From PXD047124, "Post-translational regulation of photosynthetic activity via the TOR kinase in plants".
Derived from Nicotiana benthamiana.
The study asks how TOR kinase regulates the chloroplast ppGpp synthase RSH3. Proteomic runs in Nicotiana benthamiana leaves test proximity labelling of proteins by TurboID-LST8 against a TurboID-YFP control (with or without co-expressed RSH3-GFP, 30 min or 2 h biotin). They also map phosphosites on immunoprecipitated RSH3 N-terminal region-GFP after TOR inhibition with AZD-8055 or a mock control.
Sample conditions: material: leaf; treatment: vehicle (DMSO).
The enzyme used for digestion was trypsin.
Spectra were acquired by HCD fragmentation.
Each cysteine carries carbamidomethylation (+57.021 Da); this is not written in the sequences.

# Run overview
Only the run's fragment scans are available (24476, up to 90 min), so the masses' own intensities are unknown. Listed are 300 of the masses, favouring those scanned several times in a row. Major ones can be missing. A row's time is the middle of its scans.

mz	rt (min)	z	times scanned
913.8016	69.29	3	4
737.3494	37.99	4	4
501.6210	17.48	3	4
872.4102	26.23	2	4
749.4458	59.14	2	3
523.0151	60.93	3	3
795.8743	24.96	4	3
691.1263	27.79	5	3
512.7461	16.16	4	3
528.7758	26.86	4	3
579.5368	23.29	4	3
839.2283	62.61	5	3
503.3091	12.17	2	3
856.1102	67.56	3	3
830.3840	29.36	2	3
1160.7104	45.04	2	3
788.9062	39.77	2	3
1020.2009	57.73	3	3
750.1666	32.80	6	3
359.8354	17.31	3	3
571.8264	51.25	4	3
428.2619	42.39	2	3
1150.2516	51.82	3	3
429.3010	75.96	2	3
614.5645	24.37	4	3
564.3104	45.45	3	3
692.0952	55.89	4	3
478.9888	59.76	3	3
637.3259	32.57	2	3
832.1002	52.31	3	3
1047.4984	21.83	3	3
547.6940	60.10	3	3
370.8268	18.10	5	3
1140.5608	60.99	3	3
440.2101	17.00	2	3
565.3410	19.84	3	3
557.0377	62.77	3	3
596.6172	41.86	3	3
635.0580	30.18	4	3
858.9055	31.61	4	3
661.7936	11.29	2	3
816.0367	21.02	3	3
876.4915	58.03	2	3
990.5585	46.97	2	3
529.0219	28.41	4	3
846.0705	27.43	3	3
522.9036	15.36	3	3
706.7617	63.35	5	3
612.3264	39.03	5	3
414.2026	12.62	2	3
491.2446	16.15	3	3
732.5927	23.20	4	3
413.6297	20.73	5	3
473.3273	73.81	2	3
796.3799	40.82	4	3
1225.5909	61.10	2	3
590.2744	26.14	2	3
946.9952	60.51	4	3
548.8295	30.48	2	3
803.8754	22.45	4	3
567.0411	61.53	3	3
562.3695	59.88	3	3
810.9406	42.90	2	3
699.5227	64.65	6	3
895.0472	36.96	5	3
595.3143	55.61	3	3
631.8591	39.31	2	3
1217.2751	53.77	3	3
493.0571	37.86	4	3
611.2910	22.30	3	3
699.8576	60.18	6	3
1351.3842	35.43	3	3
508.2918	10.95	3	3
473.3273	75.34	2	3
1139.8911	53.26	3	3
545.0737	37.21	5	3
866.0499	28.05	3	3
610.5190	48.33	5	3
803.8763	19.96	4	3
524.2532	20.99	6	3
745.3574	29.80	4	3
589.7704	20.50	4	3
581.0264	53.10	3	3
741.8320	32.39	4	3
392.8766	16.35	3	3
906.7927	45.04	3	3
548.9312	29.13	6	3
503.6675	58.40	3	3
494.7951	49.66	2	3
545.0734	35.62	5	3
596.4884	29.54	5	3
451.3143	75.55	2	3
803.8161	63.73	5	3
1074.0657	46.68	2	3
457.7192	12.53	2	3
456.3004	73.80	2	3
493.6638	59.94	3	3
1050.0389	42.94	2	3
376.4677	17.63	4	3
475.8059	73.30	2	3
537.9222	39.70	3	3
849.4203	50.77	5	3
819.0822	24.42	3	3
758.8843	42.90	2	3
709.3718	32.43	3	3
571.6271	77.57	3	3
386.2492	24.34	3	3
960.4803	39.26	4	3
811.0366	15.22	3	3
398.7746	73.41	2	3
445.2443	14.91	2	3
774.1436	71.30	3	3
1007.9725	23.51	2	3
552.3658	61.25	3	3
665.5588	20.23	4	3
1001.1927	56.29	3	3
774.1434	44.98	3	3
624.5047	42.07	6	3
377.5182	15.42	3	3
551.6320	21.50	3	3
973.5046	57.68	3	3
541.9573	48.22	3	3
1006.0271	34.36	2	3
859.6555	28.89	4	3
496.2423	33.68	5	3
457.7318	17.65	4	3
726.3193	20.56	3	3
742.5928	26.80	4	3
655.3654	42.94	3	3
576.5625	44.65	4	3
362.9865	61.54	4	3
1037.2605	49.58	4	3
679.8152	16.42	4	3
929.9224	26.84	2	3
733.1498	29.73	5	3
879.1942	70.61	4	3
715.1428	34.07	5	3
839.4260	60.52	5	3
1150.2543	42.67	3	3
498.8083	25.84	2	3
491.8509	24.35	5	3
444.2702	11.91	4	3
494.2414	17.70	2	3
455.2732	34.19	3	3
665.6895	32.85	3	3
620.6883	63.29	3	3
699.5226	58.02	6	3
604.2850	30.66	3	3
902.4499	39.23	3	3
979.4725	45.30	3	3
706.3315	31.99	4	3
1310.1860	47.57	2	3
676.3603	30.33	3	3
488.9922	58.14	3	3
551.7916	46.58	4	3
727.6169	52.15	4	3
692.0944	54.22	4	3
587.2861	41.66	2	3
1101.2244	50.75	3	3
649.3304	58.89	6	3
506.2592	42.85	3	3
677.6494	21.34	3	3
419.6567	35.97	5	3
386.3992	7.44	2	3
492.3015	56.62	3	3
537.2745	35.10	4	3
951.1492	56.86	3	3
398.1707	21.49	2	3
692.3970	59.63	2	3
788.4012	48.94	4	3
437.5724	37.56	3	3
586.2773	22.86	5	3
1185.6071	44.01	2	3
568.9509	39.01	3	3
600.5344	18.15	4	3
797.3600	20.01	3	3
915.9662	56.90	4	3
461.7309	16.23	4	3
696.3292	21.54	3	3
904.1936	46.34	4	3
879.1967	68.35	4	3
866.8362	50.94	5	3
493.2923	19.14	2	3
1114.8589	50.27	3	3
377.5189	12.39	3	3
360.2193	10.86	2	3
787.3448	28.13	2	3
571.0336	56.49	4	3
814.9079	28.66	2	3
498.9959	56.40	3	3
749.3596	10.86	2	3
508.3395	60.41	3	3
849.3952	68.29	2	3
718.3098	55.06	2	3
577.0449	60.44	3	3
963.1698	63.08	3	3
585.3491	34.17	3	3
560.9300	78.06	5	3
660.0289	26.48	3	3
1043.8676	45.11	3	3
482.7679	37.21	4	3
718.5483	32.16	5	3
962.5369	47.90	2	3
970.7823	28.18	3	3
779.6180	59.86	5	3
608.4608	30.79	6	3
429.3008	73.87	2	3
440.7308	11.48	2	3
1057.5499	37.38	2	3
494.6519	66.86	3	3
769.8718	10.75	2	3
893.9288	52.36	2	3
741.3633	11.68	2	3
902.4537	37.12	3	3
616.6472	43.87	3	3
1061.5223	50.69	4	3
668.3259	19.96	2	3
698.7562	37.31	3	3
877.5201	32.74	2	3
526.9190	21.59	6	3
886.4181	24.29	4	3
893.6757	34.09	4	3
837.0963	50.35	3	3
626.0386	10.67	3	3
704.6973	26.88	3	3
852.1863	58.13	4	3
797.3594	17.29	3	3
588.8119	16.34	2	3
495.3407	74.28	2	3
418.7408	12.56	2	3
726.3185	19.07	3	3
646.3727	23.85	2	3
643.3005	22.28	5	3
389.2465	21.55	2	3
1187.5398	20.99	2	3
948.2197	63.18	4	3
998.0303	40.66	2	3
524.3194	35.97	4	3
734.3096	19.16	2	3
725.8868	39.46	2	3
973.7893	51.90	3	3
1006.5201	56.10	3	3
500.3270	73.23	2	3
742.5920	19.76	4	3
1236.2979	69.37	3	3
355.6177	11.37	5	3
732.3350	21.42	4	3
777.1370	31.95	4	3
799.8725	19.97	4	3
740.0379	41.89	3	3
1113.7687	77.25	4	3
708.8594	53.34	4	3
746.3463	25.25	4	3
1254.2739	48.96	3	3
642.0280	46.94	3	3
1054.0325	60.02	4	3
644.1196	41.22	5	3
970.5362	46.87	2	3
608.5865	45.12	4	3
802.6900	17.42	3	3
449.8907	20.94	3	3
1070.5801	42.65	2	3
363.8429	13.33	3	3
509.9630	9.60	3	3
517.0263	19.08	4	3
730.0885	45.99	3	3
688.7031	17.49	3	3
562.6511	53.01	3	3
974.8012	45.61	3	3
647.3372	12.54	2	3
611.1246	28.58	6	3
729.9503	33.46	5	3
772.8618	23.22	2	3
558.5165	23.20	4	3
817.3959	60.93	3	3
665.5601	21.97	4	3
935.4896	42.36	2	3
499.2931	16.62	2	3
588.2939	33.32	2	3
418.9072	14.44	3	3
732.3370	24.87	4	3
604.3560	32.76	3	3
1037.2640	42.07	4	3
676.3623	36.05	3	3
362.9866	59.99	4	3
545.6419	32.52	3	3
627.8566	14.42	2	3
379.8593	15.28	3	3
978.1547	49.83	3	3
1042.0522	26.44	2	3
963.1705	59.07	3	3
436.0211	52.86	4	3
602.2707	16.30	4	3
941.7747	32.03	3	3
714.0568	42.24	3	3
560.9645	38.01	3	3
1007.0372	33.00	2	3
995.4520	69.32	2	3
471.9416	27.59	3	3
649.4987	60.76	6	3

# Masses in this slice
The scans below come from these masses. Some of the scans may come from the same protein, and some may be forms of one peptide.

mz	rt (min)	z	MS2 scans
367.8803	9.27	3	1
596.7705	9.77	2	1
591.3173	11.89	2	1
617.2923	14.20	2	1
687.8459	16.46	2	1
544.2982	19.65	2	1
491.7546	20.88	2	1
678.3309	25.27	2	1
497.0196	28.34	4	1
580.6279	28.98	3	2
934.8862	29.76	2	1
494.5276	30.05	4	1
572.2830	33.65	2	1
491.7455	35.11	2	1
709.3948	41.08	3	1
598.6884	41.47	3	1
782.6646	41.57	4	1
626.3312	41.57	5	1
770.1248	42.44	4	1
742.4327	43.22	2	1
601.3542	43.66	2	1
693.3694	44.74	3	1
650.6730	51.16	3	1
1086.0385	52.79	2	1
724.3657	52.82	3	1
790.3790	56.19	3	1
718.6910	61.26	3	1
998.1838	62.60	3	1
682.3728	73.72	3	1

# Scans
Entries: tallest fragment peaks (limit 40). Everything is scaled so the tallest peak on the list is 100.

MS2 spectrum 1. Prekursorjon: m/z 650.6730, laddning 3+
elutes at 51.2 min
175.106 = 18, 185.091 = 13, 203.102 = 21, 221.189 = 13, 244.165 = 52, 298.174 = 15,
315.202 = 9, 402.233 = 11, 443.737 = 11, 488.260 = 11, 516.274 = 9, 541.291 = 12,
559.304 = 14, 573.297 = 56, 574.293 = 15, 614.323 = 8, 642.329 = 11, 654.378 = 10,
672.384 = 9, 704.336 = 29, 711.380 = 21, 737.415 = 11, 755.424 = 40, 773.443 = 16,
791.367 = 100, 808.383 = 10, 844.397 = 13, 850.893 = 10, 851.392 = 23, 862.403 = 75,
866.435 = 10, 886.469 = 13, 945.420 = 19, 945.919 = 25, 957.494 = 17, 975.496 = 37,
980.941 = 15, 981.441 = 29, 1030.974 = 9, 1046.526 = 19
Labelled peaks:
- y2+, 244.165
- y3+, 315.202
- y4+, 402.233
- y5+, 516.274
- y6+, 573.297
- y7+, 704.336
- y8+, 791.367
- y9+, 862.403
- y10+, 975.496
- y11+, 1046.526
- b2+, 203.102
- b6+, 559.304
- b7+, 672.384
- b8+, 773.443
- y9-H2O+, 844.397
- b2-H2O+, 185.091
- b3-H2O+, 298.174
- b6-H2O+, 541.291
- b7-H2O+, 654.378
- b8-H2O+, 755.424
- b9-H2O+, 886.469
- b10-H2O+, 957.494
- a2+, 175.106
Proposed sequence: TTLTAALTMALASMGNSAPK [firm]
Protein: Elongation factor TuB, chloroplastic (TUFB, Q43364, Nicotiana sylvestris) (or a close relative)

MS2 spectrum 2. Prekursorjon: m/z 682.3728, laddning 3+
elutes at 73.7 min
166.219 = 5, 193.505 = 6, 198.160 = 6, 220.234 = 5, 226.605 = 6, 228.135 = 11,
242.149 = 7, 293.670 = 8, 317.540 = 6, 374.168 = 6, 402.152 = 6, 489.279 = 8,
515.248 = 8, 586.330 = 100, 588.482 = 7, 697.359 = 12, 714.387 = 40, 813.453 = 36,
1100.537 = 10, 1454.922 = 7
Labelled peaks:
- y4+, 489.279
- y5++, 293.670
- b5+, 586.330
- b6+, 714.387
- b6-NH3+, 697.359
- int. LQ, 242.149
Proposed sequence: MVLELQRRFQGTPLSNR [good]
Protein: rRNA adenine N(6)-methyltransferase (LOC104249810, A0A1U7YZQ7, Nicotiana sylvestris)

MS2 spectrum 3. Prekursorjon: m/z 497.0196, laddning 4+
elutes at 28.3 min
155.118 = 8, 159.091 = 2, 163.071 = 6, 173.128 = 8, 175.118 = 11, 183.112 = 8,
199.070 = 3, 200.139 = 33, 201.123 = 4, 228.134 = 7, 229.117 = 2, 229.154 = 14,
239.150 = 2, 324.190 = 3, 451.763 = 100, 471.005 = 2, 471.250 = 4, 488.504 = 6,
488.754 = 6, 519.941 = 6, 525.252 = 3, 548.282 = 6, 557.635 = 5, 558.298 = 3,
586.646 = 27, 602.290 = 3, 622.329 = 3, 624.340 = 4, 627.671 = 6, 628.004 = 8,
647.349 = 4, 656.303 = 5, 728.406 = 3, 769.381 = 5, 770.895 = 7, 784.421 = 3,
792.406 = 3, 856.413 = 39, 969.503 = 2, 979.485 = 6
Labelled peaks:
- y1+, 175.118
- y4+, 548.282
- y5+, 647.349
- y7++, 451.763
- y10++, 622.329
- y13+++, 519.941
- y14+++, 557.635
- y15+++, 586.646
- y16+++, 624.340
- b2+, 228.134
- y13-NH3++, 770.895
- a2+, 200.139
- int. IS-CO, 173.128
- int. IS-H2O, 183.112
- int. IS, 201.123
Proposed sequence: NISLSARPEDVRVPFER [firm]
Protein: Serine/arginine-rich SC35-like splicing factor SCL28 isoform X1 (LOC104239339, A0A1U7XZ56, Nicotiana sylvestris)

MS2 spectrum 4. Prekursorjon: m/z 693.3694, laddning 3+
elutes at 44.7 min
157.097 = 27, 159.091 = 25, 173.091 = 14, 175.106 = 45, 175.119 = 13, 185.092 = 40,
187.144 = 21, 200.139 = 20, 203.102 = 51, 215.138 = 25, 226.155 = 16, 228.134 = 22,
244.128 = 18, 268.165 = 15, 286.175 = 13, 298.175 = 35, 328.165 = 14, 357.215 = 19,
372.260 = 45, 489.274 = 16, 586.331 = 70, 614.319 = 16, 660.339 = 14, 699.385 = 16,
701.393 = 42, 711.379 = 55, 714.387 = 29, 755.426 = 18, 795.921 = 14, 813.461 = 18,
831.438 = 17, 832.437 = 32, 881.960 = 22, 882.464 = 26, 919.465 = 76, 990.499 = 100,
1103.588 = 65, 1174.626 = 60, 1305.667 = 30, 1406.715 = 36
Relative to scan 1, this peptide measures about 128.09 Da heavier. Recurring here: scan 1's b2+. Moved by the same mass: that scan's y2+ to 372.260 (y3+ here), y6+ to 701.393 (y7+ here), y7+ to 832.437 (y8+ here), y8+ to 919.465 (y9+ here), y9+ to 990.499 (y10+ here).
Labelled peaks:
- y3+, 372.260
- y7+, 701.393
- y8+, 832.437
- y9+, 919.465
- y10+, 990.499
- y11+, 1103.588
- y12+, 1174.626
- y13+, 1305.667
- y14+, 1406.715
- y16++, 795.921
- y17++, 831.438
- y18++, 881.960
- b2+, 203.102
- b2-H2O+, 185.092
- b3-H2O+, 298.175
- b8-H2O+, 755.426
- a2+, 175.106
- int. TA, 173.091
- int. TL-CO, 187.144
- int. TL, 215.138
- int. PK, 226.155
- int. TAA, 244.128
- int. LTA-H2O, 268.165
- int. LTA, 286.175
- int. LTAA, 357.215
- y18++ 13C, 882.464
Proposed sequence: TTLTAALTMALASMGNSAPKK [firm]
Protein: Elongation factor TuB, chloroplastic (TUFB, Q43364, Nicotiana sylvestris) (or a close relative)

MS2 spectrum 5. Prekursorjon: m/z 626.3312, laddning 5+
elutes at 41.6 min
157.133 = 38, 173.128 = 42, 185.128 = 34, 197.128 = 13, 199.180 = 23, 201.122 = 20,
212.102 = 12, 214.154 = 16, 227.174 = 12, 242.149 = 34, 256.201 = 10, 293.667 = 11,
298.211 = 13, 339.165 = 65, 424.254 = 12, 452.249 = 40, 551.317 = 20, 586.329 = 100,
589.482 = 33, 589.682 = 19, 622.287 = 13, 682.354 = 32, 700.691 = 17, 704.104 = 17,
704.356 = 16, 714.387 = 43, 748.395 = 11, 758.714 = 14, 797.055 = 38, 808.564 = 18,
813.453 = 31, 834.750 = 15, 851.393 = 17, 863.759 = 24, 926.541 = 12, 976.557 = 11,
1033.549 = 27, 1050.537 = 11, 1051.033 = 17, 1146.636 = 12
Labelled peaks:
- y5+, 682.354
- y8+, 1033.549
- y9+, 1146.636
- y17++, 1050.537
- y17+++, 700.691
- y19+++, 758.714
- y20+++, 797.055
- y21+++, 834.750
- y22+++, 863.759
- b2+, 185.128
- b3+, 298.211
- a2+, 157.133
- y17++ 13C, 1051.033
Proposed sequence: ALIQISLDSSPHEELPNHLTLHPFQYK [good]
Protein: Small ribosomal subunit protein uS4c (rps4, Q3C1H5, Nicotiana sylvestris)

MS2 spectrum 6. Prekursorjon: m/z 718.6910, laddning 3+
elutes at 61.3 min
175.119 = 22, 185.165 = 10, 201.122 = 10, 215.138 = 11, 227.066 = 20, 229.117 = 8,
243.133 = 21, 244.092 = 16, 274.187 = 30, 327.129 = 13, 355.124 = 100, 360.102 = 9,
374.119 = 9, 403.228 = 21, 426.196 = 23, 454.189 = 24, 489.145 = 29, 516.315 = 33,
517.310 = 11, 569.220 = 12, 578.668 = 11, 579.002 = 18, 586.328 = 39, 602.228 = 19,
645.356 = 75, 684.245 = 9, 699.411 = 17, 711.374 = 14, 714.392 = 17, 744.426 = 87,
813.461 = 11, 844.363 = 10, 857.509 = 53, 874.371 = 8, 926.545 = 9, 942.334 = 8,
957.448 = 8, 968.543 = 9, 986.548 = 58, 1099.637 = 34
Labelled peaks:
- y1+, 175.119
- y2+, 274.187
- y3+, 403.228
- y4+, 516.315
- y5+, 645.356
- y6+, 744.426
- y7+, 857.509
- y8+, 986.548
- y9+, 1099.637
- b2+, 227.066
- b3+, 355.124
- b4+, 454.189
- b5+, 569.220
- b6+, 684.245
- b8+, 942.334
- y8-H2O+, 968.543
- a3+, 327.129
- a4+, 426.196
- int. VE-CO, 201.122
- int. EL-CO, 215.138
- int. VE, 229.117
- int. EL, 243.133
- int. DQ, 244.092
- int. DDE, 360.102
- int. DEE, 374.119
- int. DDEE, 489.145
Proposed sequence: (-17.03)-QDQVDDEELLELVELEVR [good]
Protein: Elongation factor TuB, chloroplastic (TUFB, Q43364, Nicotiana sylvestris)

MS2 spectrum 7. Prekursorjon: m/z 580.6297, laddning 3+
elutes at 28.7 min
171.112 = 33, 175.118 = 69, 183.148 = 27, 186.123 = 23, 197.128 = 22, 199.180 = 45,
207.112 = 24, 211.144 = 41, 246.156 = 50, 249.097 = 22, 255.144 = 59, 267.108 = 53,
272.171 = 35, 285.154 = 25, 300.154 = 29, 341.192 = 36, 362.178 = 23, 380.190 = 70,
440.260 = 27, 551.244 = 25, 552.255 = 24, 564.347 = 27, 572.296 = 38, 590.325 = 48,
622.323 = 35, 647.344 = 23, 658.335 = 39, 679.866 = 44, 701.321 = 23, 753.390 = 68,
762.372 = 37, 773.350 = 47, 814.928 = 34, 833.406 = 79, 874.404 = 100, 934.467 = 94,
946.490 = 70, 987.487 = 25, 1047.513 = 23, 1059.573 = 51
Labelled peaks:
- y3+, 341.192
- y4+, 440.260
- y6+, 658.335
- y7+, 773.350
- y8+, 874.404
- y9+, 987.487
- b2+, 267.108
- b3+, 380.190
- b5+, 590.325
- b6+, 753.390
- b2-H2O+, 249.097
- b3-H2O+, 362.178
Proposed sequence: EHLPIYITDSMVGHK [firm]
Protein: Small ribosomal subunit protein uS19c (rps19, Q3C1N7, Nicotiana sylvestris)
Likely interfering peptide: IGNVADIIIADQSERK, 3+, precursor 581.32. Ions: b2+ 171.112, b3+ 285.154, y5+ 647.344, y6+ 762.372, y7+ 833.406, y8+ 946.490, y9+ 1059.573

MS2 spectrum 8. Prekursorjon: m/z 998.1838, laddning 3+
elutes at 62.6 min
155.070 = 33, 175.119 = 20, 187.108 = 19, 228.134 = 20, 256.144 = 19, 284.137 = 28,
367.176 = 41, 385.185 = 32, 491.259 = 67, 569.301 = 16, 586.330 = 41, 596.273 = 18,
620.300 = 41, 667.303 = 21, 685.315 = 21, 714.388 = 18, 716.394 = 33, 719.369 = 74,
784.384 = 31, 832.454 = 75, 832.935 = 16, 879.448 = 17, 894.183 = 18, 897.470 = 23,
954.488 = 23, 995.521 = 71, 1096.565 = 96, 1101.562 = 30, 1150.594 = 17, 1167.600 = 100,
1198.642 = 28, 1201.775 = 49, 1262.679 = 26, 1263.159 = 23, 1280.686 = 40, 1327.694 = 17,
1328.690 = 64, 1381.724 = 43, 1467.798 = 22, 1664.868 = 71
Labelled peaks:
- y1+, 175.119
- y5+, 491.259
- y6+, 620.300
- y7+, 719.369
- y8+, 832.454
- y9+, 995.521
- y10+, 1096.565
- y11+, 1167.600
- y12+, 1280.686
- y13+, 1381.724
- y15+, 1664.868
- y15++, 832.935
- b7+, 685.315
- b8+, 784.384
- b9+, 897.470
- b10+, 954.488
- b11+, 1101.562
- b14+, 1328.690
- y12-H2O+, 1262.679
- b6-H2O+, 596.273
- b7-H2O+, 667.303
- int. VGA, 228.134
- int. PW-CO, 256.144
- int. PW, 284.137
- int. PWT-H2O, 367.176
- int. PWT, 385.185
Proposed sequence: EVGEQAAVLGFVGAPWTIATYIVEGGTTR [firm]
Protein: uroporphyrinogen decarboxylase (LOC104220900, A0A1U7VUX0, Nicotiana sylvestris)

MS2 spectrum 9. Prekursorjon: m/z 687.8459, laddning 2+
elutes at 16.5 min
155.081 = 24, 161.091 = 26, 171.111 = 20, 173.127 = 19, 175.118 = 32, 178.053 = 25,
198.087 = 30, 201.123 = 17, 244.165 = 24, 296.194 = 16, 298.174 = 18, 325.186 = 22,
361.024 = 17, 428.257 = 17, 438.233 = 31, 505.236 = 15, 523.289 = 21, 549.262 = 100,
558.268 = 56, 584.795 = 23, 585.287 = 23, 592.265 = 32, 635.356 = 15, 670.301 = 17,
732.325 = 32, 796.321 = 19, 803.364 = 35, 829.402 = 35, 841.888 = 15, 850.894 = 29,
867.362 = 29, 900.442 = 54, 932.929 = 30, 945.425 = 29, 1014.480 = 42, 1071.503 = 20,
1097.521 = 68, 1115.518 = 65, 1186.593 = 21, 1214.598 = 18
Labelled peaks:
- y2+, 161.091
- b7+, 829.402
- b8+, 900.442
- b9+, 1014.480
- b10++, 558.268
- b11+, 1214.598
- b10-H2O+, 1097.521
- b10-H2O++, 549.262
- a2+, 201.123
- int. VA, 171.111
Proposed sequence: VEDRISEANTVAA [good]
Protein: uroporphyrinogen decarboxylase (LOC104220900, A0A1U7VUX0, Nicotiana sylvestris)

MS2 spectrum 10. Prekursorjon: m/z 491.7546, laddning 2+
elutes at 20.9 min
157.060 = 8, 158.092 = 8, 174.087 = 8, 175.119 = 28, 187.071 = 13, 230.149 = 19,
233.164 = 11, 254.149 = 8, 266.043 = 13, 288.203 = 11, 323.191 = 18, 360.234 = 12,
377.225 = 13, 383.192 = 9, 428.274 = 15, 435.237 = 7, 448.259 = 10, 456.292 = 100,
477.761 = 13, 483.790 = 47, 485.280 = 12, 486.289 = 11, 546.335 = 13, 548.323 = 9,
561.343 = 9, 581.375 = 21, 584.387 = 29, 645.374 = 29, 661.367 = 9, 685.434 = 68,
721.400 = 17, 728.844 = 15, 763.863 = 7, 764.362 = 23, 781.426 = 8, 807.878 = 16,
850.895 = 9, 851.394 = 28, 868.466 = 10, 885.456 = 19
Labelled peaks:
- y3+, 377.225
- y4+, 448.259
- y5+, 561.343
- y7+, 781.426
- y8+, 868.466
- a2+, 174.087
Proposed sequence: NSGYLAMVK [good]
Protein: SH3 domain-containing protein C23A1.17-like (LOC104220000, A0A1U7VVU1, Nicotiana sylvestris)

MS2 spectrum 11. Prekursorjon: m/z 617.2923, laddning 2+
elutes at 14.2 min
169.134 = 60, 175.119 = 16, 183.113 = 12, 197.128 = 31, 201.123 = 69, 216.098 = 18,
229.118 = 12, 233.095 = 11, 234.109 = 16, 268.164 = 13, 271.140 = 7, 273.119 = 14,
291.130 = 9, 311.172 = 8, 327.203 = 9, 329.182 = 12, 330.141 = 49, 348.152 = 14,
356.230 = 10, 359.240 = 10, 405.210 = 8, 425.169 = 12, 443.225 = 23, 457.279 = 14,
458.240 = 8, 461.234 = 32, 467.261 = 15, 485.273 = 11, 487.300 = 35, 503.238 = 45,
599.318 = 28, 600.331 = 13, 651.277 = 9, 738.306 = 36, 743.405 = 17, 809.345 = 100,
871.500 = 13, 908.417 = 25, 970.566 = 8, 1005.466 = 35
Labelled peaks:
- y4+, 405.210
- y6+, 651.277
- y7+, 738.306
- y8+, 809.345
- y9+, 908.417
- y10+, 1005.466
- y10++, 503.238
- b2+, 229.118
- a2+, 201.123
- int. PVA, 268.164
Proposed sequence: EVPVASMDNSGK [firm]
Protein: Coatomer subunit beta'-1 (LOC107788062, A0AC58SQQ8, Nicotiana tabacum)

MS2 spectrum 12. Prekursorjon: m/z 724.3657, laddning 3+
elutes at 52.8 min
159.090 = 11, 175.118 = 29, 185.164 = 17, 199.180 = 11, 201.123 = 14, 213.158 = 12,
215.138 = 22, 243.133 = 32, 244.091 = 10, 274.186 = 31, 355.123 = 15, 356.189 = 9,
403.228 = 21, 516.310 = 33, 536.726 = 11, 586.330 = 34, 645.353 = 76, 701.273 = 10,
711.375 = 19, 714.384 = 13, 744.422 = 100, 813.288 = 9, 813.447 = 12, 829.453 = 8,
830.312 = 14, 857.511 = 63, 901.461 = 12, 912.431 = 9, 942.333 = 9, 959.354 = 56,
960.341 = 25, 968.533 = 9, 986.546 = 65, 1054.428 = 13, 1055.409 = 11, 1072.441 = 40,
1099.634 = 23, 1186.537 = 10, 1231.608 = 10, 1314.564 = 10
Compared with scan 6, this peptide measures about 17.02 Da heavier. The peaks in common include that scan's y2+, y3+, y4+, y5+, y6+, y7+, y8+ and y9+. Moved by the same mass: that scan's b2+ to 244.091, b6+ to 701.273, b8+ to 959.354.
Labelled peaks:
- y1+, 175.118
- y2+, 274.186
- y3+, 403.228
- y4+, 516.310
- y5+, 645.353
- y6+, 744.422
- y7+, 857.511
- y8+, 986.546
- y9+, 1099.634
- b2+, 244.091
- b6+, 701.273
- b7+, 830.312
- b8+, 959.354
- b9+, 1072.441
- b11+, 1314.564
- y8-H2O+, 968.533
- b3-NH3+, 355.123
- b7-NH3+, 813.288
- b8-NH3+, 942.333
- b9-H2O+, 1054.428
- b9-NH3+, 1055.409
- int. LV-CO, 185.164
- int. LV, 213.158
- int. EL-CO, 215.138
- int. EL, 243.133
Proposed sequence: QDQVDDEELLELVELEVR [firm]
Protein: Elongation factor TuB, chloroplastic (TUFB, Q43364, Nicotiana sylvestris)

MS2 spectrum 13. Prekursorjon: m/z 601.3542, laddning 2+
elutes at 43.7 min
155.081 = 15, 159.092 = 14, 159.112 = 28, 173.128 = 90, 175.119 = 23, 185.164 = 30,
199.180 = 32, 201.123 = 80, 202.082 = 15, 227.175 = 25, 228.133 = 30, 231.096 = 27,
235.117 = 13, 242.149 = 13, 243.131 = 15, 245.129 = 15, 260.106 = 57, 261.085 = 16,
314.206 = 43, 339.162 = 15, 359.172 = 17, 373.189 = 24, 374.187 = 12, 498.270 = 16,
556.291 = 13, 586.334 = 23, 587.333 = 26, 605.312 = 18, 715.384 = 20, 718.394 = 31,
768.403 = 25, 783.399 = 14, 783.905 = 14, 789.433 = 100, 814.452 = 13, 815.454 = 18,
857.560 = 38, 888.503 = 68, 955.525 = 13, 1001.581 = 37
Labelled peaks:
- y5+, 605.312
- y6+, 718.394
- y7+, 789.433
- y8+, 888.503
- y9+, 1001.581
- b2+, 201.123
- b3+, 314.206
- a2+, 173.128
- int. LL-CO, 199.180
- int. LL, 227.175
- int. LE, 243.131
Proposed sequence: SLLVALEELSK [firm]
Protein: Nucleolar protein 6 isoform X1 (LOC104226778, A0A1U7WR34, Nicotiana sylvestris)

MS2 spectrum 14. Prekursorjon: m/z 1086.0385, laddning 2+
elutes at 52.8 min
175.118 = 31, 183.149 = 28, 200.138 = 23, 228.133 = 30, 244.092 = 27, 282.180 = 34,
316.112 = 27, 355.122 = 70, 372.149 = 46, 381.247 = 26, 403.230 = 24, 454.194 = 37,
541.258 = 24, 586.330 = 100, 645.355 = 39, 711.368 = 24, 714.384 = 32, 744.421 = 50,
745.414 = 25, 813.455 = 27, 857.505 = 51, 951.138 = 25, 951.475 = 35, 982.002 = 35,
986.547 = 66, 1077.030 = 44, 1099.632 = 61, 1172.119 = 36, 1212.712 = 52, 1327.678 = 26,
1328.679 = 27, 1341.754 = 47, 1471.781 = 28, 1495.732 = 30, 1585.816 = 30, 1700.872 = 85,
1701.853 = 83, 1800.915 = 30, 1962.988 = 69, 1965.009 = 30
Same neutral mass as scan 12, in a different charge state and at about the same time. Shared peaks include that scan's b2+, y1+, y3+, y5+, y6+, y7+, y8+ and y9+.
Labelled peaks:
- y1+, 175.118
- y3+, 403.230
- y5+, 645.355
- y6+, 744.421
- y7+, 857.505
- y8+, 986.547
- y9+, 1099.632
- y10+, 1212.712
- y11+, 1341.754
- y13+, 1585.816
- b2+, 244.092
- b3+, 372.149
- b3-NH3+, 355.122
- b4-NH3+, 454.194
- parent-H2O++, 1077.030
- int. QV-CO, 200.138
- int. QV, 228.133
Proposed sequence: QDQVDDEELLELVELEVR [firm]
Protein: Elongation factor TuB, chloroplastic (TUFB, Q43364, Nicotiana sylvestris)

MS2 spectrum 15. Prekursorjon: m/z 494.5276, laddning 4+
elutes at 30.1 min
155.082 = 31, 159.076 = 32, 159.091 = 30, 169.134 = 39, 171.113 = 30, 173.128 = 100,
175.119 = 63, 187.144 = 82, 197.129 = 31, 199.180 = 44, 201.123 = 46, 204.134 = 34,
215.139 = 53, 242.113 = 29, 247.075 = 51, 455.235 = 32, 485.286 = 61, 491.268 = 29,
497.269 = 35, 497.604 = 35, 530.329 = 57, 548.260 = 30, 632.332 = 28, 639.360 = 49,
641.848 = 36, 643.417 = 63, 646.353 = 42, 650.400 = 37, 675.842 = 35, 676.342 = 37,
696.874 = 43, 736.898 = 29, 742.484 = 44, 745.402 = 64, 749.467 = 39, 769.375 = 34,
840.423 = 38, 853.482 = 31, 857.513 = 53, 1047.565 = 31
Labelled peaks:
- y2+, 204.134
- y4+, 455.235
- y6+, 639.360
- y8+, 853.482
- y10+, 1047.565
- y12++, 646.353
- y13++, 696.874
- y14++, 745.402
- y14+++, 497.269
- b2+, 159.076
- b3-H2O+, 242.113
- y14+++ 13C, 497.604
Proposed sequence: ASTIIPTMIGHTIAIHNGK [firm]
Protein: Small ribosomal subunit protein uS19c (rps19, Q3C1N7, Nicotiana sylvestris)

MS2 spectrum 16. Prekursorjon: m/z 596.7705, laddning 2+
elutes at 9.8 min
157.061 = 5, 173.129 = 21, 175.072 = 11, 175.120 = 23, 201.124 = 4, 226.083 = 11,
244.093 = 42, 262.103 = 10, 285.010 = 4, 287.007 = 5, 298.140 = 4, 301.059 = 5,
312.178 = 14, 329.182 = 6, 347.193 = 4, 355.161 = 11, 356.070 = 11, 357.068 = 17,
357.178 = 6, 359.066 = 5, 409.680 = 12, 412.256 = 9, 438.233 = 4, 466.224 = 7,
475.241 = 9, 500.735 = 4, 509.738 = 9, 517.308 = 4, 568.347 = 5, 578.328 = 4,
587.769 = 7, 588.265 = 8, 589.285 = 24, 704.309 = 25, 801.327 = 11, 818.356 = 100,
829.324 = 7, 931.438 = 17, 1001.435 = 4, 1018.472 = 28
Labelled peaks:
- y1+, 175.120
- y2+, 312.178
- y3+, 475.241
- y4+, 589.285
- y5+, 704.309
- y6+, 818.356
- y6++, 409.680
- y7+, 931.438
- y7++, 466.224
- y8+, 1018.472
- y8++, 509.738
- b2+, 175.072
- b3+, 262.103
- y6-NH3+, 801.327
- y8-NH3+, 1001.435
- y8-H2O++, 500.735
- b2-H2O+, 157.061
- b3-H2O+, 244.093
- b4-H2O+, 357.178
- parent-H2O++, 587.769
- int. SI-CO, 173.129
- int. SI, 201.124
- parent-H2O++ 13C, 588.265
Proposed sequence: SSSINDNYHR [firm]
Protein: 1,4-dihydroxy-2-naphthoyl-CoA synthase (LOC104210817, A0A1U7UZC5, Nicotiana sylvestris)

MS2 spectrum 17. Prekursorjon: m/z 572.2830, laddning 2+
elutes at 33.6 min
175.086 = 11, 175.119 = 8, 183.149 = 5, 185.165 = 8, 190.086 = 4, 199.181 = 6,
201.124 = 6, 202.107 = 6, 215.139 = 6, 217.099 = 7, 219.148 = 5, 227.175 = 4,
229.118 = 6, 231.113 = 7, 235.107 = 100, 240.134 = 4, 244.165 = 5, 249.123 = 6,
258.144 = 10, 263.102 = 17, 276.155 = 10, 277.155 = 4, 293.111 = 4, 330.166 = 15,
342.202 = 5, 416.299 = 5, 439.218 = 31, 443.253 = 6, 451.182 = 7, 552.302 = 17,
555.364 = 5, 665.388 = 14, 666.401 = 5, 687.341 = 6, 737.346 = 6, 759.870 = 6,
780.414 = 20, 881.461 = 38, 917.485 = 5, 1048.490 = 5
Labelled peaks:
- y2+, 276.155
- y3+, 439.218
- y4+, 552.302
- y5+, 665.388
- y6+, 780.414
- y7+, 881.461
- b2+, 263.102
- y2-H2O+, 258.144
- b6-H2O+, 687.341
- a2+, 235.107
- int. II-CO, 199.181
- int. DI-CO, 201.124
- int. II, 227.175
- int. DI, 229.118
- int. FT-H2O, 231.113
- int. FT, 249.123
- int. IY, 277.155
- int. YE, 293.111
- int. TDI, 330.166
- int. DII, 342.202
Proposed sequence: DFTDIIYEK [firm]
Protein: 1,4-dihydroxy-2-naphthoyl-CoA synthase (LOC104210817, A0A1U7UZC5, Nicotiana sylvestris)

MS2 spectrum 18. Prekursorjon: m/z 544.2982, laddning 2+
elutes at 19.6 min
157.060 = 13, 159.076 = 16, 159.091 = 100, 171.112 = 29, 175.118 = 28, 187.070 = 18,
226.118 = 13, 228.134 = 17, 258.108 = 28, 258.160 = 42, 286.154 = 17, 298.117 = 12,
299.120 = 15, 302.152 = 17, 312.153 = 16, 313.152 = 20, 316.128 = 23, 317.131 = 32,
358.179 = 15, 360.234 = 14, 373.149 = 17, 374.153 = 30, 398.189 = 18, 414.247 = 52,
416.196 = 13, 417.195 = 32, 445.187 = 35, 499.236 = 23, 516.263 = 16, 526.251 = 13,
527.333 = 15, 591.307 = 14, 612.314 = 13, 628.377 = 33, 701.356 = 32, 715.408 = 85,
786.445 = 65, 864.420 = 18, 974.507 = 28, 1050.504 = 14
Labelled peaks:
- y1+, 175.118
- y4+, 414.247
- y5+, 527.333
- y6+, 628.377
- y7+, 715.408
- y8+, 786.445
- y10+, 974.507
- b2+, 171.112
- b3+, 302.152
Proposed sequence: LGMASTIPAAR [firm]
Protein: Small ribosomal subunit protein uS4c (rps4, Q3C1H5, Nicotiana sylvestris)

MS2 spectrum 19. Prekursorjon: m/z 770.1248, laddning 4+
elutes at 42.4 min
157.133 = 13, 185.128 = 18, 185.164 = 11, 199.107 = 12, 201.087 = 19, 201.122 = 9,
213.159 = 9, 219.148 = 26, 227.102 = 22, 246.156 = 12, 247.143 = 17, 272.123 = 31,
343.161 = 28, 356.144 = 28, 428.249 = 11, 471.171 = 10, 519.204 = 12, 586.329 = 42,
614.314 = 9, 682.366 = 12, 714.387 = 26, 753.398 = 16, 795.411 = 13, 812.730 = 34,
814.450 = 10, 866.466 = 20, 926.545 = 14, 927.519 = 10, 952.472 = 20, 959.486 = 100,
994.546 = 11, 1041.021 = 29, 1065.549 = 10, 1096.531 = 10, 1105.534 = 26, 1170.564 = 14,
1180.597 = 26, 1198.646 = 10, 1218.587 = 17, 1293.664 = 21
Labelled peaks:
- y2+, 246.156
- y6+, 682.366
- y7+, 753.398
- y9+, 994.546
- y16++, 959.486
- y17++, 1041.021
- y18++, 1105.534
- y20++, 1218.587
- y20+++, 812.730
- b3+, 272.123
- b4+, 343.161
- y18-H2O++, 1096.531
- int. AL-CO, 157.133
- int. AL, 185.128
- int. PE-CO, 199.107
- int. AE, 201.087
- int. PE, 227.102
- int. PEE, 356.144
- int. DPEE, 471.171
Proposed sequence: AAEALADPEEYPNLFEHWQIAHAVEAR [good]
Protein: a variant or close relative of Coatomer subunit beta'-1 (LOC107788062, A0AC58SQQ8, Nicotiana tabacum)

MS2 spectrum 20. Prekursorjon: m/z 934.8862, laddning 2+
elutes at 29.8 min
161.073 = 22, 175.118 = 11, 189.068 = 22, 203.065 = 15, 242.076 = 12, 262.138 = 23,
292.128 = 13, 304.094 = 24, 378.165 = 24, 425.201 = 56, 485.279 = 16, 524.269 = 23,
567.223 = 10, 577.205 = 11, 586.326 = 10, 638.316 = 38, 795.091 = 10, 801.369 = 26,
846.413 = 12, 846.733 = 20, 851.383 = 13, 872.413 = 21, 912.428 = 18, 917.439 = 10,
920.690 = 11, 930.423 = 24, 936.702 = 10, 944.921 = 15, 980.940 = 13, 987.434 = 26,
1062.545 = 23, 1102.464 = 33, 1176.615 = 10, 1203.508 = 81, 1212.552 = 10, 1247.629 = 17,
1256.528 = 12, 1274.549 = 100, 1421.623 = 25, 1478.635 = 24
Labelled peaks:
- y2+, 262.138
- y3+, 425.201
- y4+, 524.269
- y5+, 638.316
- y6+, 801.369
- y7+, 872.413
- y8+, 987.434
- y9+, 1102.464
- y10+, 1203.508
- y11+, 1274.549
- y12+, 1421.623
- y13+, 1478.635
- b2+, 189.068
- b3+, 304.094
- y11-H2O+, 1256.528
- b6-H2O+, 577.205
- a2+, 161.073
- int. DS, 203.065
- int. SGF, 292.128
- int. VYD, 378.165
Proposed sequence: GMDSGFATDDAYNVYDK [firm]
Protein: SNW/SKI-interacting protein-like (LOC104225464, A0A1U7WE93, Nicotiana sylvestris)

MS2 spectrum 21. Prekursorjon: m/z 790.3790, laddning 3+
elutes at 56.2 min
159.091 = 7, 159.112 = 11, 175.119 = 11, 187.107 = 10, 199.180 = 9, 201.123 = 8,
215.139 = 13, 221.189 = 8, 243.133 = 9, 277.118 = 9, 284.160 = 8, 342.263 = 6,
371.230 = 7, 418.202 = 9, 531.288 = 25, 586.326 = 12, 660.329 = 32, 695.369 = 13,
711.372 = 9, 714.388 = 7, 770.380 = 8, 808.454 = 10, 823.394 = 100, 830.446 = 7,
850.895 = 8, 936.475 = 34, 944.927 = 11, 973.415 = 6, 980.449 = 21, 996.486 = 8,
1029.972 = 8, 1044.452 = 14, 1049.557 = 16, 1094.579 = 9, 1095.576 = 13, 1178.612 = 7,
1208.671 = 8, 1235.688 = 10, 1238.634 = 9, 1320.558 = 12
Labelled peaks:
- y1+, 175.119
- y3+, 418.202
- y4+, 531.288
- y5+, 660.329
- y6+, 823.394
- y7+, 936.475
- y8+, 1049.557
- y9+, 1178.612
- b2+, 187.107
- b9+, 973.415
- b10+, 1044.452
- b12+, 1320.558
- a2+, 159.112
- int. EL-CO, 215.139
- int. EL, 243.133
- int. FE, 277.118
Proposed sequence: SVDEQGVEEAFELLYEINER [firm]
Protein: a variant or close relative of Coatomer subunit beta'-1 (LOC107788062, A0AC58SQQ8, Nicotiana tabacum)

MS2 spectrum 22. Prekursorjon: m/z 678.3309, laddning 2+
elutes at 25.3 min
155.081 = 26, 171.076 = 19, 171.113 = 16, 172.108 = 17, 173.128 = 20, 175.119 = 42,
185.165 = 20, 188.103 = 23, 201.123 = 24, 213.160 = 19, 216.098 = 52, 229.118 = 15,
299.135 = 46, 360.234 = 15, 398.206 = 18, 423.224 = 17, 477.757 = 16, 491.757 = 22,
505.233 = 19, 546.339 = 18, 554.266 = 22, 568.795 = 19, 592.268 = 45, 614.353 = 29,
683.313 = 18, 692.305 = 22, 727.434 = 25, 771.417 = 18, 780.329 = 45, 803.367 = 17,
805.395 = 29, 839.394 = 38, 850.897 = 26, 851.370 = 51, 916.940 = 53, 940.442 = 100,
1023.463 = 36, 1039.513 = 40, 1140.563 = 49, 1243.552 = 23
Labelled peaks:
- y3+, 423.224
- y4+, 554.266
- y5+, 683.313
- y7+, 839.394
- y8+, 940.442
- y9+, 1039.513
- y10+, 1140.563
- b2+, 216.098
- b3-H2O+, 299.135
- b4-H2O+, 398.206
- a2+, 188.103
Proposed sequence: NTTVTGVEMFQ(+0.98)K [firm]
Protein: Elongation factor TuB, chloroplastic (TUFB, Q43364, Nicotiana sylvestris)

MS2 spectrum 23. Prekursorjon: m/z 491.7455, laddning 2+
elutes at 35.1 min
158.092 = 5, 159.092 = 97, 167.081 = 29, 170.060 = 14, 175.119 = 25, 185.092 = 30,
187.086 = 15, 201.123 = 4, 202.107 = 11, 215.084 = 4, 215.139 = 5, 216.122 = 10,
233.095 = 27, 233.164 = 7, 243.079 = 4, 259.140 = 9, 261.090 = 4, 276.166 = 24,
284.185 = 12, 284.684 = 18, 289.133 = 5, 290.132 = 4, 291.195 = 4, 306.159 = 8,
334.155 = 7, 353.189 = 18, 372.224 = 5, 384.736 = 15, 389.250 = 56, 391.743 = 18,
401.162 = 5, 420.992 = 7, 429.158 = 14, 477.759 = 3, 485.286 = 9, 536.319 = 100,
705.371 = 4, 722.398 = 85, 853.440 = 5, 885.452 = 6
Labelled peaks:
- y1+, 175.119
- y2+, 276.166
- y3+, 389.250
- y4+, 536.319
- y5+, 722.398
- y6+, 853.440
- b2+, 261.090
- y1-NH3+, 158.092
- y2-NH3+, 259.140
- y3-NH3+, 372.224
- y5-NH3+, 705.371
- y5-NH3++, 353.189
- b2-H2O+, 243.079
- b3-H2O+, 429.158
- a2+, 233.095
- int. LT, 215.139
- int. WF-CO, 306.159
- int. WF, 334.155
- imm. W, 159.092
Proposed sequence: EMWFLTR [firm]
Protein: 1,4-dihydroxy-2-naphthoyl-CoA synthase (LOC104210817, A0A1U7UZC5, Nicotiana sylvestris)

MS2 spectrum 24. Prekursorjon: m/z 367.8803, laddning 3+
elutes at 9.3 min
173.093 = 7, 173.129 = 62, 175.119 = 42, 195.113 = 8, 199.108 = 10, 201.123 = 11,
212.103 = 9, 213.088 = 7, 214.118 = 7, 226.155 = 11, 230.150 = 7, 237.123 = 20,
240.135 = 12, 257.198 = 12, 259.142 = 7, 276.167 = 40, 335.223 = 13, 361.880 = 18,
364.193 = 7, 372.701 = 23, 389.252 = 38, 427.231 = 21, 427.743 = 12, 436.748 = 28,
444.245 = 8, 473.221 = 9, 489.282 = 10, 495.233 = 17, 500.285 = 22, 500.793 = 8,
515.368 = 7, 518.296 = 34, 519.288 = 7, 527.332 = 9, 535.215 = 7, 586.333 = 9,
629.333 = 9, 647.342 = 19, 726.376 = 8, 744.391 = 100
Labelled peaks:
- y1+, 175.119
- y2+, 276.167
- y3+, 389.252
- y4+, 518.296
- y5+, 647.342
- y6+, 744.391
- y6++, 372.701
- y7++, 436.748
- y8++, 500.793
- b2+, 230.150
- y2-NH3+, 259.142
- y4-H2O+, 500.285
- y5-H2O+, 629.333
- y6-H2O+, 726.376
- y7-H2O++, 427.743
- parent-H2O+++, 361.880
- int. KP, 226.155
- int. KK, 257.198
Proposed sequence: TKKPEEITR [firm]
Protein: Bifunctional protein FolD 4, chloroplastic-like (LOC104241860, A0A1U7Y8G4, Nicotiana sylvestris)

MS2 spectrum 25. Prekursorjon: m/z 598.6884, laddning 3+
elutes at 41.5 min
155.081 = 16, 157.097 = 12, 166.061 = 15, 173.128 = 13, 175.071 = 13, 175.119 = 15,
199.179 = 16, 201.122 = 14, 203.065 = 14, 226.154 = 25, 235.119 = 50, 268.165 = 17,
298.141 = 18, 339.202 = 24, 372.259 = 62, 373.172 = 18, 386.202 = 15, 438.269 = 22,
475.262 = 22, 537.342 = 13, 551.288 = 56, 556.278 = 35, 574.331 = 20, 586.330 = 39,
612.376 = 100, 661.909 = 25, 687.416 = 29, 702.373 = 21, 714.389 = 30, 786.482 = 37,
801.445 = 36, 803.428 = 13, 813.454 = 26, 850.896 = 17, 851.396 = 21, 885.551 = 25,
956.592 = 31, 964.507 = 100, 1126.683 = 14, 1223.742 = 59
Labelled peaks:
- y4+, 475.262
- y5+, 574.331
- y6+, 687.416
- y7+, 786.482
- y8+, 885.551
- y9+, 956.592
- y11+, 1126.683
- y12+, 1223.742
- y12++, 612.376
- y13++, 661.909
- b2+, 203.065
- b4+, 373.172
- b3-H2O+, 298.141
- a2+, 175.071
- int. PGL, 268.165
- int. PGLA, 339.202
- int. PGLAV, 438.269
- int. PGLAVV, 537.342
Proposed sequence: DSIGVVPGLAVVLVGDRK [firm]
Protein: Bifunctional protein FolD 4, chloroplastic-like (LOC104241860, A0A1U7Y8G4, Nicotiana sylvestris)

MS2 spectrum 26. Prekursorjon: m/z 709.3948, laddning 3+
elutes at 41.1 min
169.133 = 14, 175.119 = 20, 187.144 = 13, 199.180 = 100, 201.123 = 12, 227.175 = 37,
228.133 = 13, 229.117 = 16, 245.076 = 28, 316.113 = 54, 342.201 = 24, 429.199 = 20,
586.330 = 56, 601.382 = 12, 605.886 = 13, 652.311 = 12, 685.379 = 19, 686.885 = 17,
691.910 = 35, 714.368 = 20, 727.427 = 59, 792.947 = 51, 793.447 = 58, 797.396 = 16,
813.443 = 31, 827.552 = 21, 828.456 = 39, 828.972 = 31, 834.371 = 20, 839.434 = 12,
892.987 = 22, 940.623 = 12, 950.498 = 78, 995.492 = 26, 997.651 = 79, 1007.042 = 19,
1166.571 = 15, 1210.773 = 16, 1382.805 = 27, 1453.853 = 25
Labelled peaks:
- y5+, 601.382
- y7+, 827.552
- y8+, 940.623
- y9+, 997.651
- y11+, 1210.773
- y11++, 605.886
- y13+, 1382.805
- y13++, 691.910
- y14+, 1453.853
- y14++, 727.427
- y15++, 792.947
- y16++, 828.456
- y17++, 892.987
- y18++, 950.498
- y19++, 1007.042
- b2+, 227.175
- b3+, 342.201
- a2+, 199.180
- int. LD-CO, 201.123
- int. LD, 229.117
- int. DE, 245.076
- int. DEA, 316.113
- int. LDEA, 429.199
- y15++ 13C, 793.447
Proposed sequence: ILDEAMAGDNVGLLLRGIQK [firm]
Protein: Elongation factor TuB, chloroplastic (TUFB, Q43364, Nicotiana sylvestris) (or a close relative)

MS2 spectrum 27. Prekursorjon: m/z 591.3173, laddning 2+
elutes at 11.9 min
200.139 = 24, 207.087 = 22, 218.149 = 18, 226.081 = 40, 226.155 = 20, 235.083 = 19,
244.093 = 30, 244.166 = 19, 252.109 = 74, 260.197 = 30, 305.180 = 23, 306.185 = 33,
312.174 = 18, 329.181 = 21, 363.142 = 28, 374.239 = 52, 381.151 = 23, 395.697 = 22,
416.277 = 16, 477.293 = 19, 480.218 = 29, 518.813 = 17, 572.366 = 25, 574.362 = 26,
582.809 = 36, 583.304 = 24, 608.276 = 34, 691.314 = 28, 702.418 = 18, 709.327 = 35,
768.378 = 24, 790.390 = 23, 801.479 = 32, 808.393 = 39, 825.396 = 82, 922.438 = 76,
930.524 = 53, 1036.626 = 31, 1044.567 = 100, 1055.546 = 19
Labelled peaks:
- y2+, 260.197
- y3+, 374.239
- y6+, 702.418
- y7+, 801.479
- y8+, 930.524
- y9+, 1044.567
- b2+, 252.109
- b3+, 381.151
- b4+, 480.218
- b5+, 608.276
- b6+, 709.327
- b7+, 808.393
- b8+, 922.438
- b2-NH3+, 235.083
- b3-H2O+, 363.142
- b6-H2O+, 691.314
- b7-H2O+, 790.390
- b7-H2O++, 395.697
- parent-NH3++, 582.809
- int. NE-H2O, 226.081
- int. NE, 244.093
- int. VQT, 329.181
Proposed sequence: HNEVQTVNIK [firm]
Protein: Coatomer subunit beta'-1 (LOC107788062, A0AC58SQQ8, Nicotiana tabacum)

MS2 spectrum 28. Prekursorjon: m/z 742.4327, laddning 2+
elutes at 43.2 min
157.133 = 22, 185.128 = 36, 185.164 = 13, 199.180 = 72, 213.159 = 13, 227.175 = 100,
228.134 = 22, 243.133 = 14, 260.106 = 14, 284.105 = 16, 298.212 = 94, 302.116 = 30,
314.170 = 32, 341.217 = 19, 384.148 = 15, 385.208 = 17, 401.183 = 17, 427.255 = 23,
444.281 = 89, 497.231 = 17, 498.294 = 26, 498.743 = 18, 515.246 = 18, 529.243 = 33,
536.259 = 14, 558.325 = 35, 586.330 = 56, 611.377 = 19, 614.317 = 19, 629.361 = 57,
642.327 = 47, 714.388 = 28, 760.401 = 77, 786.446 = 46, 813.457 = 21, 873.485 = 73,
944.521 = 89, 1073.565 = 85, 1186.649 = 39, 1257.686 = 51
Labelled peaks:
- y4+, 444.281
- y5+, 558.325
- y6+, 629.361
- y7+, 760.401
- y8+, 873.485
- y9+, 944.521
- y10+, 1073.565
- y11+, 1186.649
- y12+, 1257.686
- b2+, 227.175
- b3+, 298.212
- b6+, 611.377
- y4-NH3+, 427.255
- a2+, 199.180
- int. LA-CO, 157.133
- int. LA, 185.128
- int. LE, 243.133
- int. ALE, 314.170
- int. ALEA, 385.208
Proposed sequence: LLALEALMANPSIK [firm]
Protein: Elongation factor TuB, chloroplastic (TUFB, Q43364, Nicotiana sylvestris) (or a close relative)

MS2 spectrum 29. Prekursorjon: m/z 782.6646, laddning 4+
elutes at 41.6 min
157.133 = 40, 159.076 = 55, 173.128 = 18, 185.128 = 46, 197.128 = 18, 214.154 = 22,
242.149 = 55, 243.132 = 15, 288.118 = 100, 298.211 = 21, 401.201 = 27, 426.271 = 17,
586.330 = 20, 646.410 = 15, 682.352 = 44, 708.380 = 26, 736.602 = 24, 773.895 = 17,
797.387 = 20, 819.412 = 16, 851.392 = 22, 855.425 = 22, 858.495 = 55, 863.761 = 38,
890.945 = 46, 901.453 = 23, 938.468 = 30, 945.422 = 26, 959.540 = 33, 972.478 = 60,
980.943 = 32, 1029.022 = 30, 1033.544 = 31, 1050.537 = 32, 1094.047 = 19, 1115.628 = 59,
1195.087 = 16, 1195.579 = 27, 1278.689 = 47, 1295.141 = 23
Same neutral mass as scan 5, at another charge and at about the same time. Recurring here: scan 5's b2+, b3+, y5+, y8+, y17++ and y22+++.
Labelled peaks:
- y5+, 682.352
- y6+, 819.412
- y8+, 1033.544
- y17++, 1050.537
- y18++, 1094.047
- y20++, 1195.087
- y22++, 1295.141
- y22+++, 863.761
- y23+++, 901.453
- b2+, 185.128
- b3+, 298.211
- b4+, 426.271
- a2+, 157.133
- y20++ 13C, 1195.579
Proposed sequence: ALIQISLDSSPHEELPNHLTLHPFQYK [good]
Protein: Small ribosomal subunit protein uS4c (rps4, Q3C1H5, Nicotiana sylvestris)

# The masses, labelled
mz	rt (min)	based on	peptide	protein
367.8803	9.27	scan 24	TKKPEEITR	Bifunctional protein FolD 4, chloroplastic-like (A0A1U7Y8G4)
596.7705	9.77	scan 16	SSSINDNYHR	1,4-dihydroxy-2-naphthoyl-CoA synthase (A0A1U7UZC5)
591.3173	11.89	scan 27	HNEVQTVNIK	Coatomer subunit beta'-1 (A0AC58SQQ8)
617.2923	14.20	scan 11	EVPVASMDNSGK	Coatomer subunit beta'-1 (A0AC58SQQ8)
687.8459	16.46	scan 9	VEDRISEANTVAA	uroporphyrinogen decarboxylase (A0A1U7VUX0)
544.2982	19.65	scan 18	LGMASTIPAAR	rps4
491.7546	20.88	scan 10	NSGYLAMVK	SH3 domain-containing protein C23A1.17-like (A0A1U7VVU1)
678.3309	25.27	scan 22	NTTVTGVEMFQ(+0.98)K	TUFB
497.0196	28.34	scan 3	NISLSARPEDVRVPFER	Serine/arginine-rich SC35-like splicing factor SCL28 isoform X1 (A0A1U7XZ56)
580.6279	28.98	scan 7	EHLPIYITDSMVGHK	rps19
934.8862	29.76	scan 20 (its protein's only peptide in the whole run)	GMDSGFATDDAYNVYDK	SNW/SKI-interacting protein-like (A0A1U7WE93) (rests on one peptide)
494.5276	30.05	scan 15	ASTIIPTMIGHTIAIHNGK	rps19
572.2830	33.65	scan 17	DFTDIIYEK	1,4-dihydroxy-2-naphthoyl-CoA synthase (A0A1U7UZC5)
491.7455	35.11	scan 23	EMWFLTR	1,4-dihydroxy-2-naphthoyl-CoA synthase (A0A1U7UZC5)
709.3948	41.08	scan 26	ILDEAMAGDNVGLLLRGIQK	TUFB (or a close relative)
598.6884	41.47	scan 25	DSIGVVPGLAVVLVGDRK	Bifunctional protein FolD 4, chloroplastic-like (A0A1U7Y8G4)
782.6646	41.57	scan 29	ALIQISLDSSPHEELPNHLTLHPFQYK	rps4
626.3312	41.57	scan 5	ALIQISLDSSPHEELPNHLTLHPFQYK	rps4
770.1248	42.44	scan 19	AAEALADPEEYPNLFEHWQIAHAVEAR	a variant or close relative of Coatomer subunit beta'-1 (A0AC58SQQ8)
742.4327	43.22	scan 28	LLALEALMANPSIK	TUFB (or a close relative)
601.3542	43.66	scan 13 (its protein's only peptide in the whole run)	SLLVALEELSK	Nucleolar protein 6 isoform X1 (A0A1U7WR34) (rests on one peptide)
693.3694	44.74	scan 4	TTLTAALTMALASMGNSAPKK	TUFB (or a close relative)
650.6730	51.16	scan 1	TTLTAALTMALASMGNSAPK	TUFB (or a close relative)
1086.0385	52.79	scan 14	QDQVDDEELLELVELEVR	TUFB
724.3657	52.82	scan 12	QDQVDDEELLELVELEVR	TUFB
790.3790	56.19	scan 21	SVDEQGVEEAFELLYEINER	a variant or close relative of Coatomer subunit beta'-1 (A0AC58SQQ8)
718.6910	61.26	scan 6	(-17.03)-QDQVDDEELLELVELEVR	TUFB
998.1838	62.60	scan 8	EVGEQAAVLGFVGAPWTIATYIVEGGTTR	uroporphyrinogen decarboxylase (A0A1U7VUX0)
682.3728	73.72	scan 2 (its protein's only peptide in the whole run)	MVLELQRRFQGTPLSNR	rRNA adenine N(6)-methyltransferase (A0A1U7YZQ7) (rests on one peptide)

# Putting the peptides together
- Scans 1, 4, 6, 12, 14, 22, 26 and 28: 6 peptides of Elongation factor TuB, chloroplastic (TUFB, Q43364, Nicotiana sylvestris). These scans cover residues 102-122, 214-231, 252-265 and 339-370 of its 485 residues. 4 of the peptides could also come from a close relative.
- Scans 5, 18 and 29: 2 peptides of Small ribosomal subunit protein uS4c (rps4, Q3C1H5, Nicotiana sylvestris). These scans cover residues 98-108 and 146-172 of its 201 residues.
- Scans 7 and 15: 2 peptides of Small ribosomal subunit protein uS19c (rps19, Q3C1N7, Nicotiana sylvestris). These scans cover residues 37-70 of its 92 residues.
- Scans 8 and 9: 2 peptides of uroporphyrinogen decarboxylase (LOC104220900, A0A1U7VUX0, Nicotiana sylvestris). These scans cover residues 109-137 and 325-337 of its 337 residues.
- Scans 11, 19, 21 and 27: 4 peptides of Coatomer subunit beta'-1 (LOC107788062, A0AC58SQQ8, Nicotiana tabacum) or of its close relatives.
- Scans 16, 17 and 23: 3 peptides of 1,4-dihydroxy-2-naphthoyl-CoA synthase (LOC104210817, A0A1U7UZC5, Nicotiana sylvestris). These scans cover residues 38-47, 70-78 and 231-237 of its 334 residues.
- Scans 24 and 25: 2 peptides of Bifunctional protein FolD 4, chloroplastic-like (LOC104241860, A0A1U7Y8G4, Nicotiana sylvestris). These scans cover residues 103-120 and 270-278 of its 369 residues.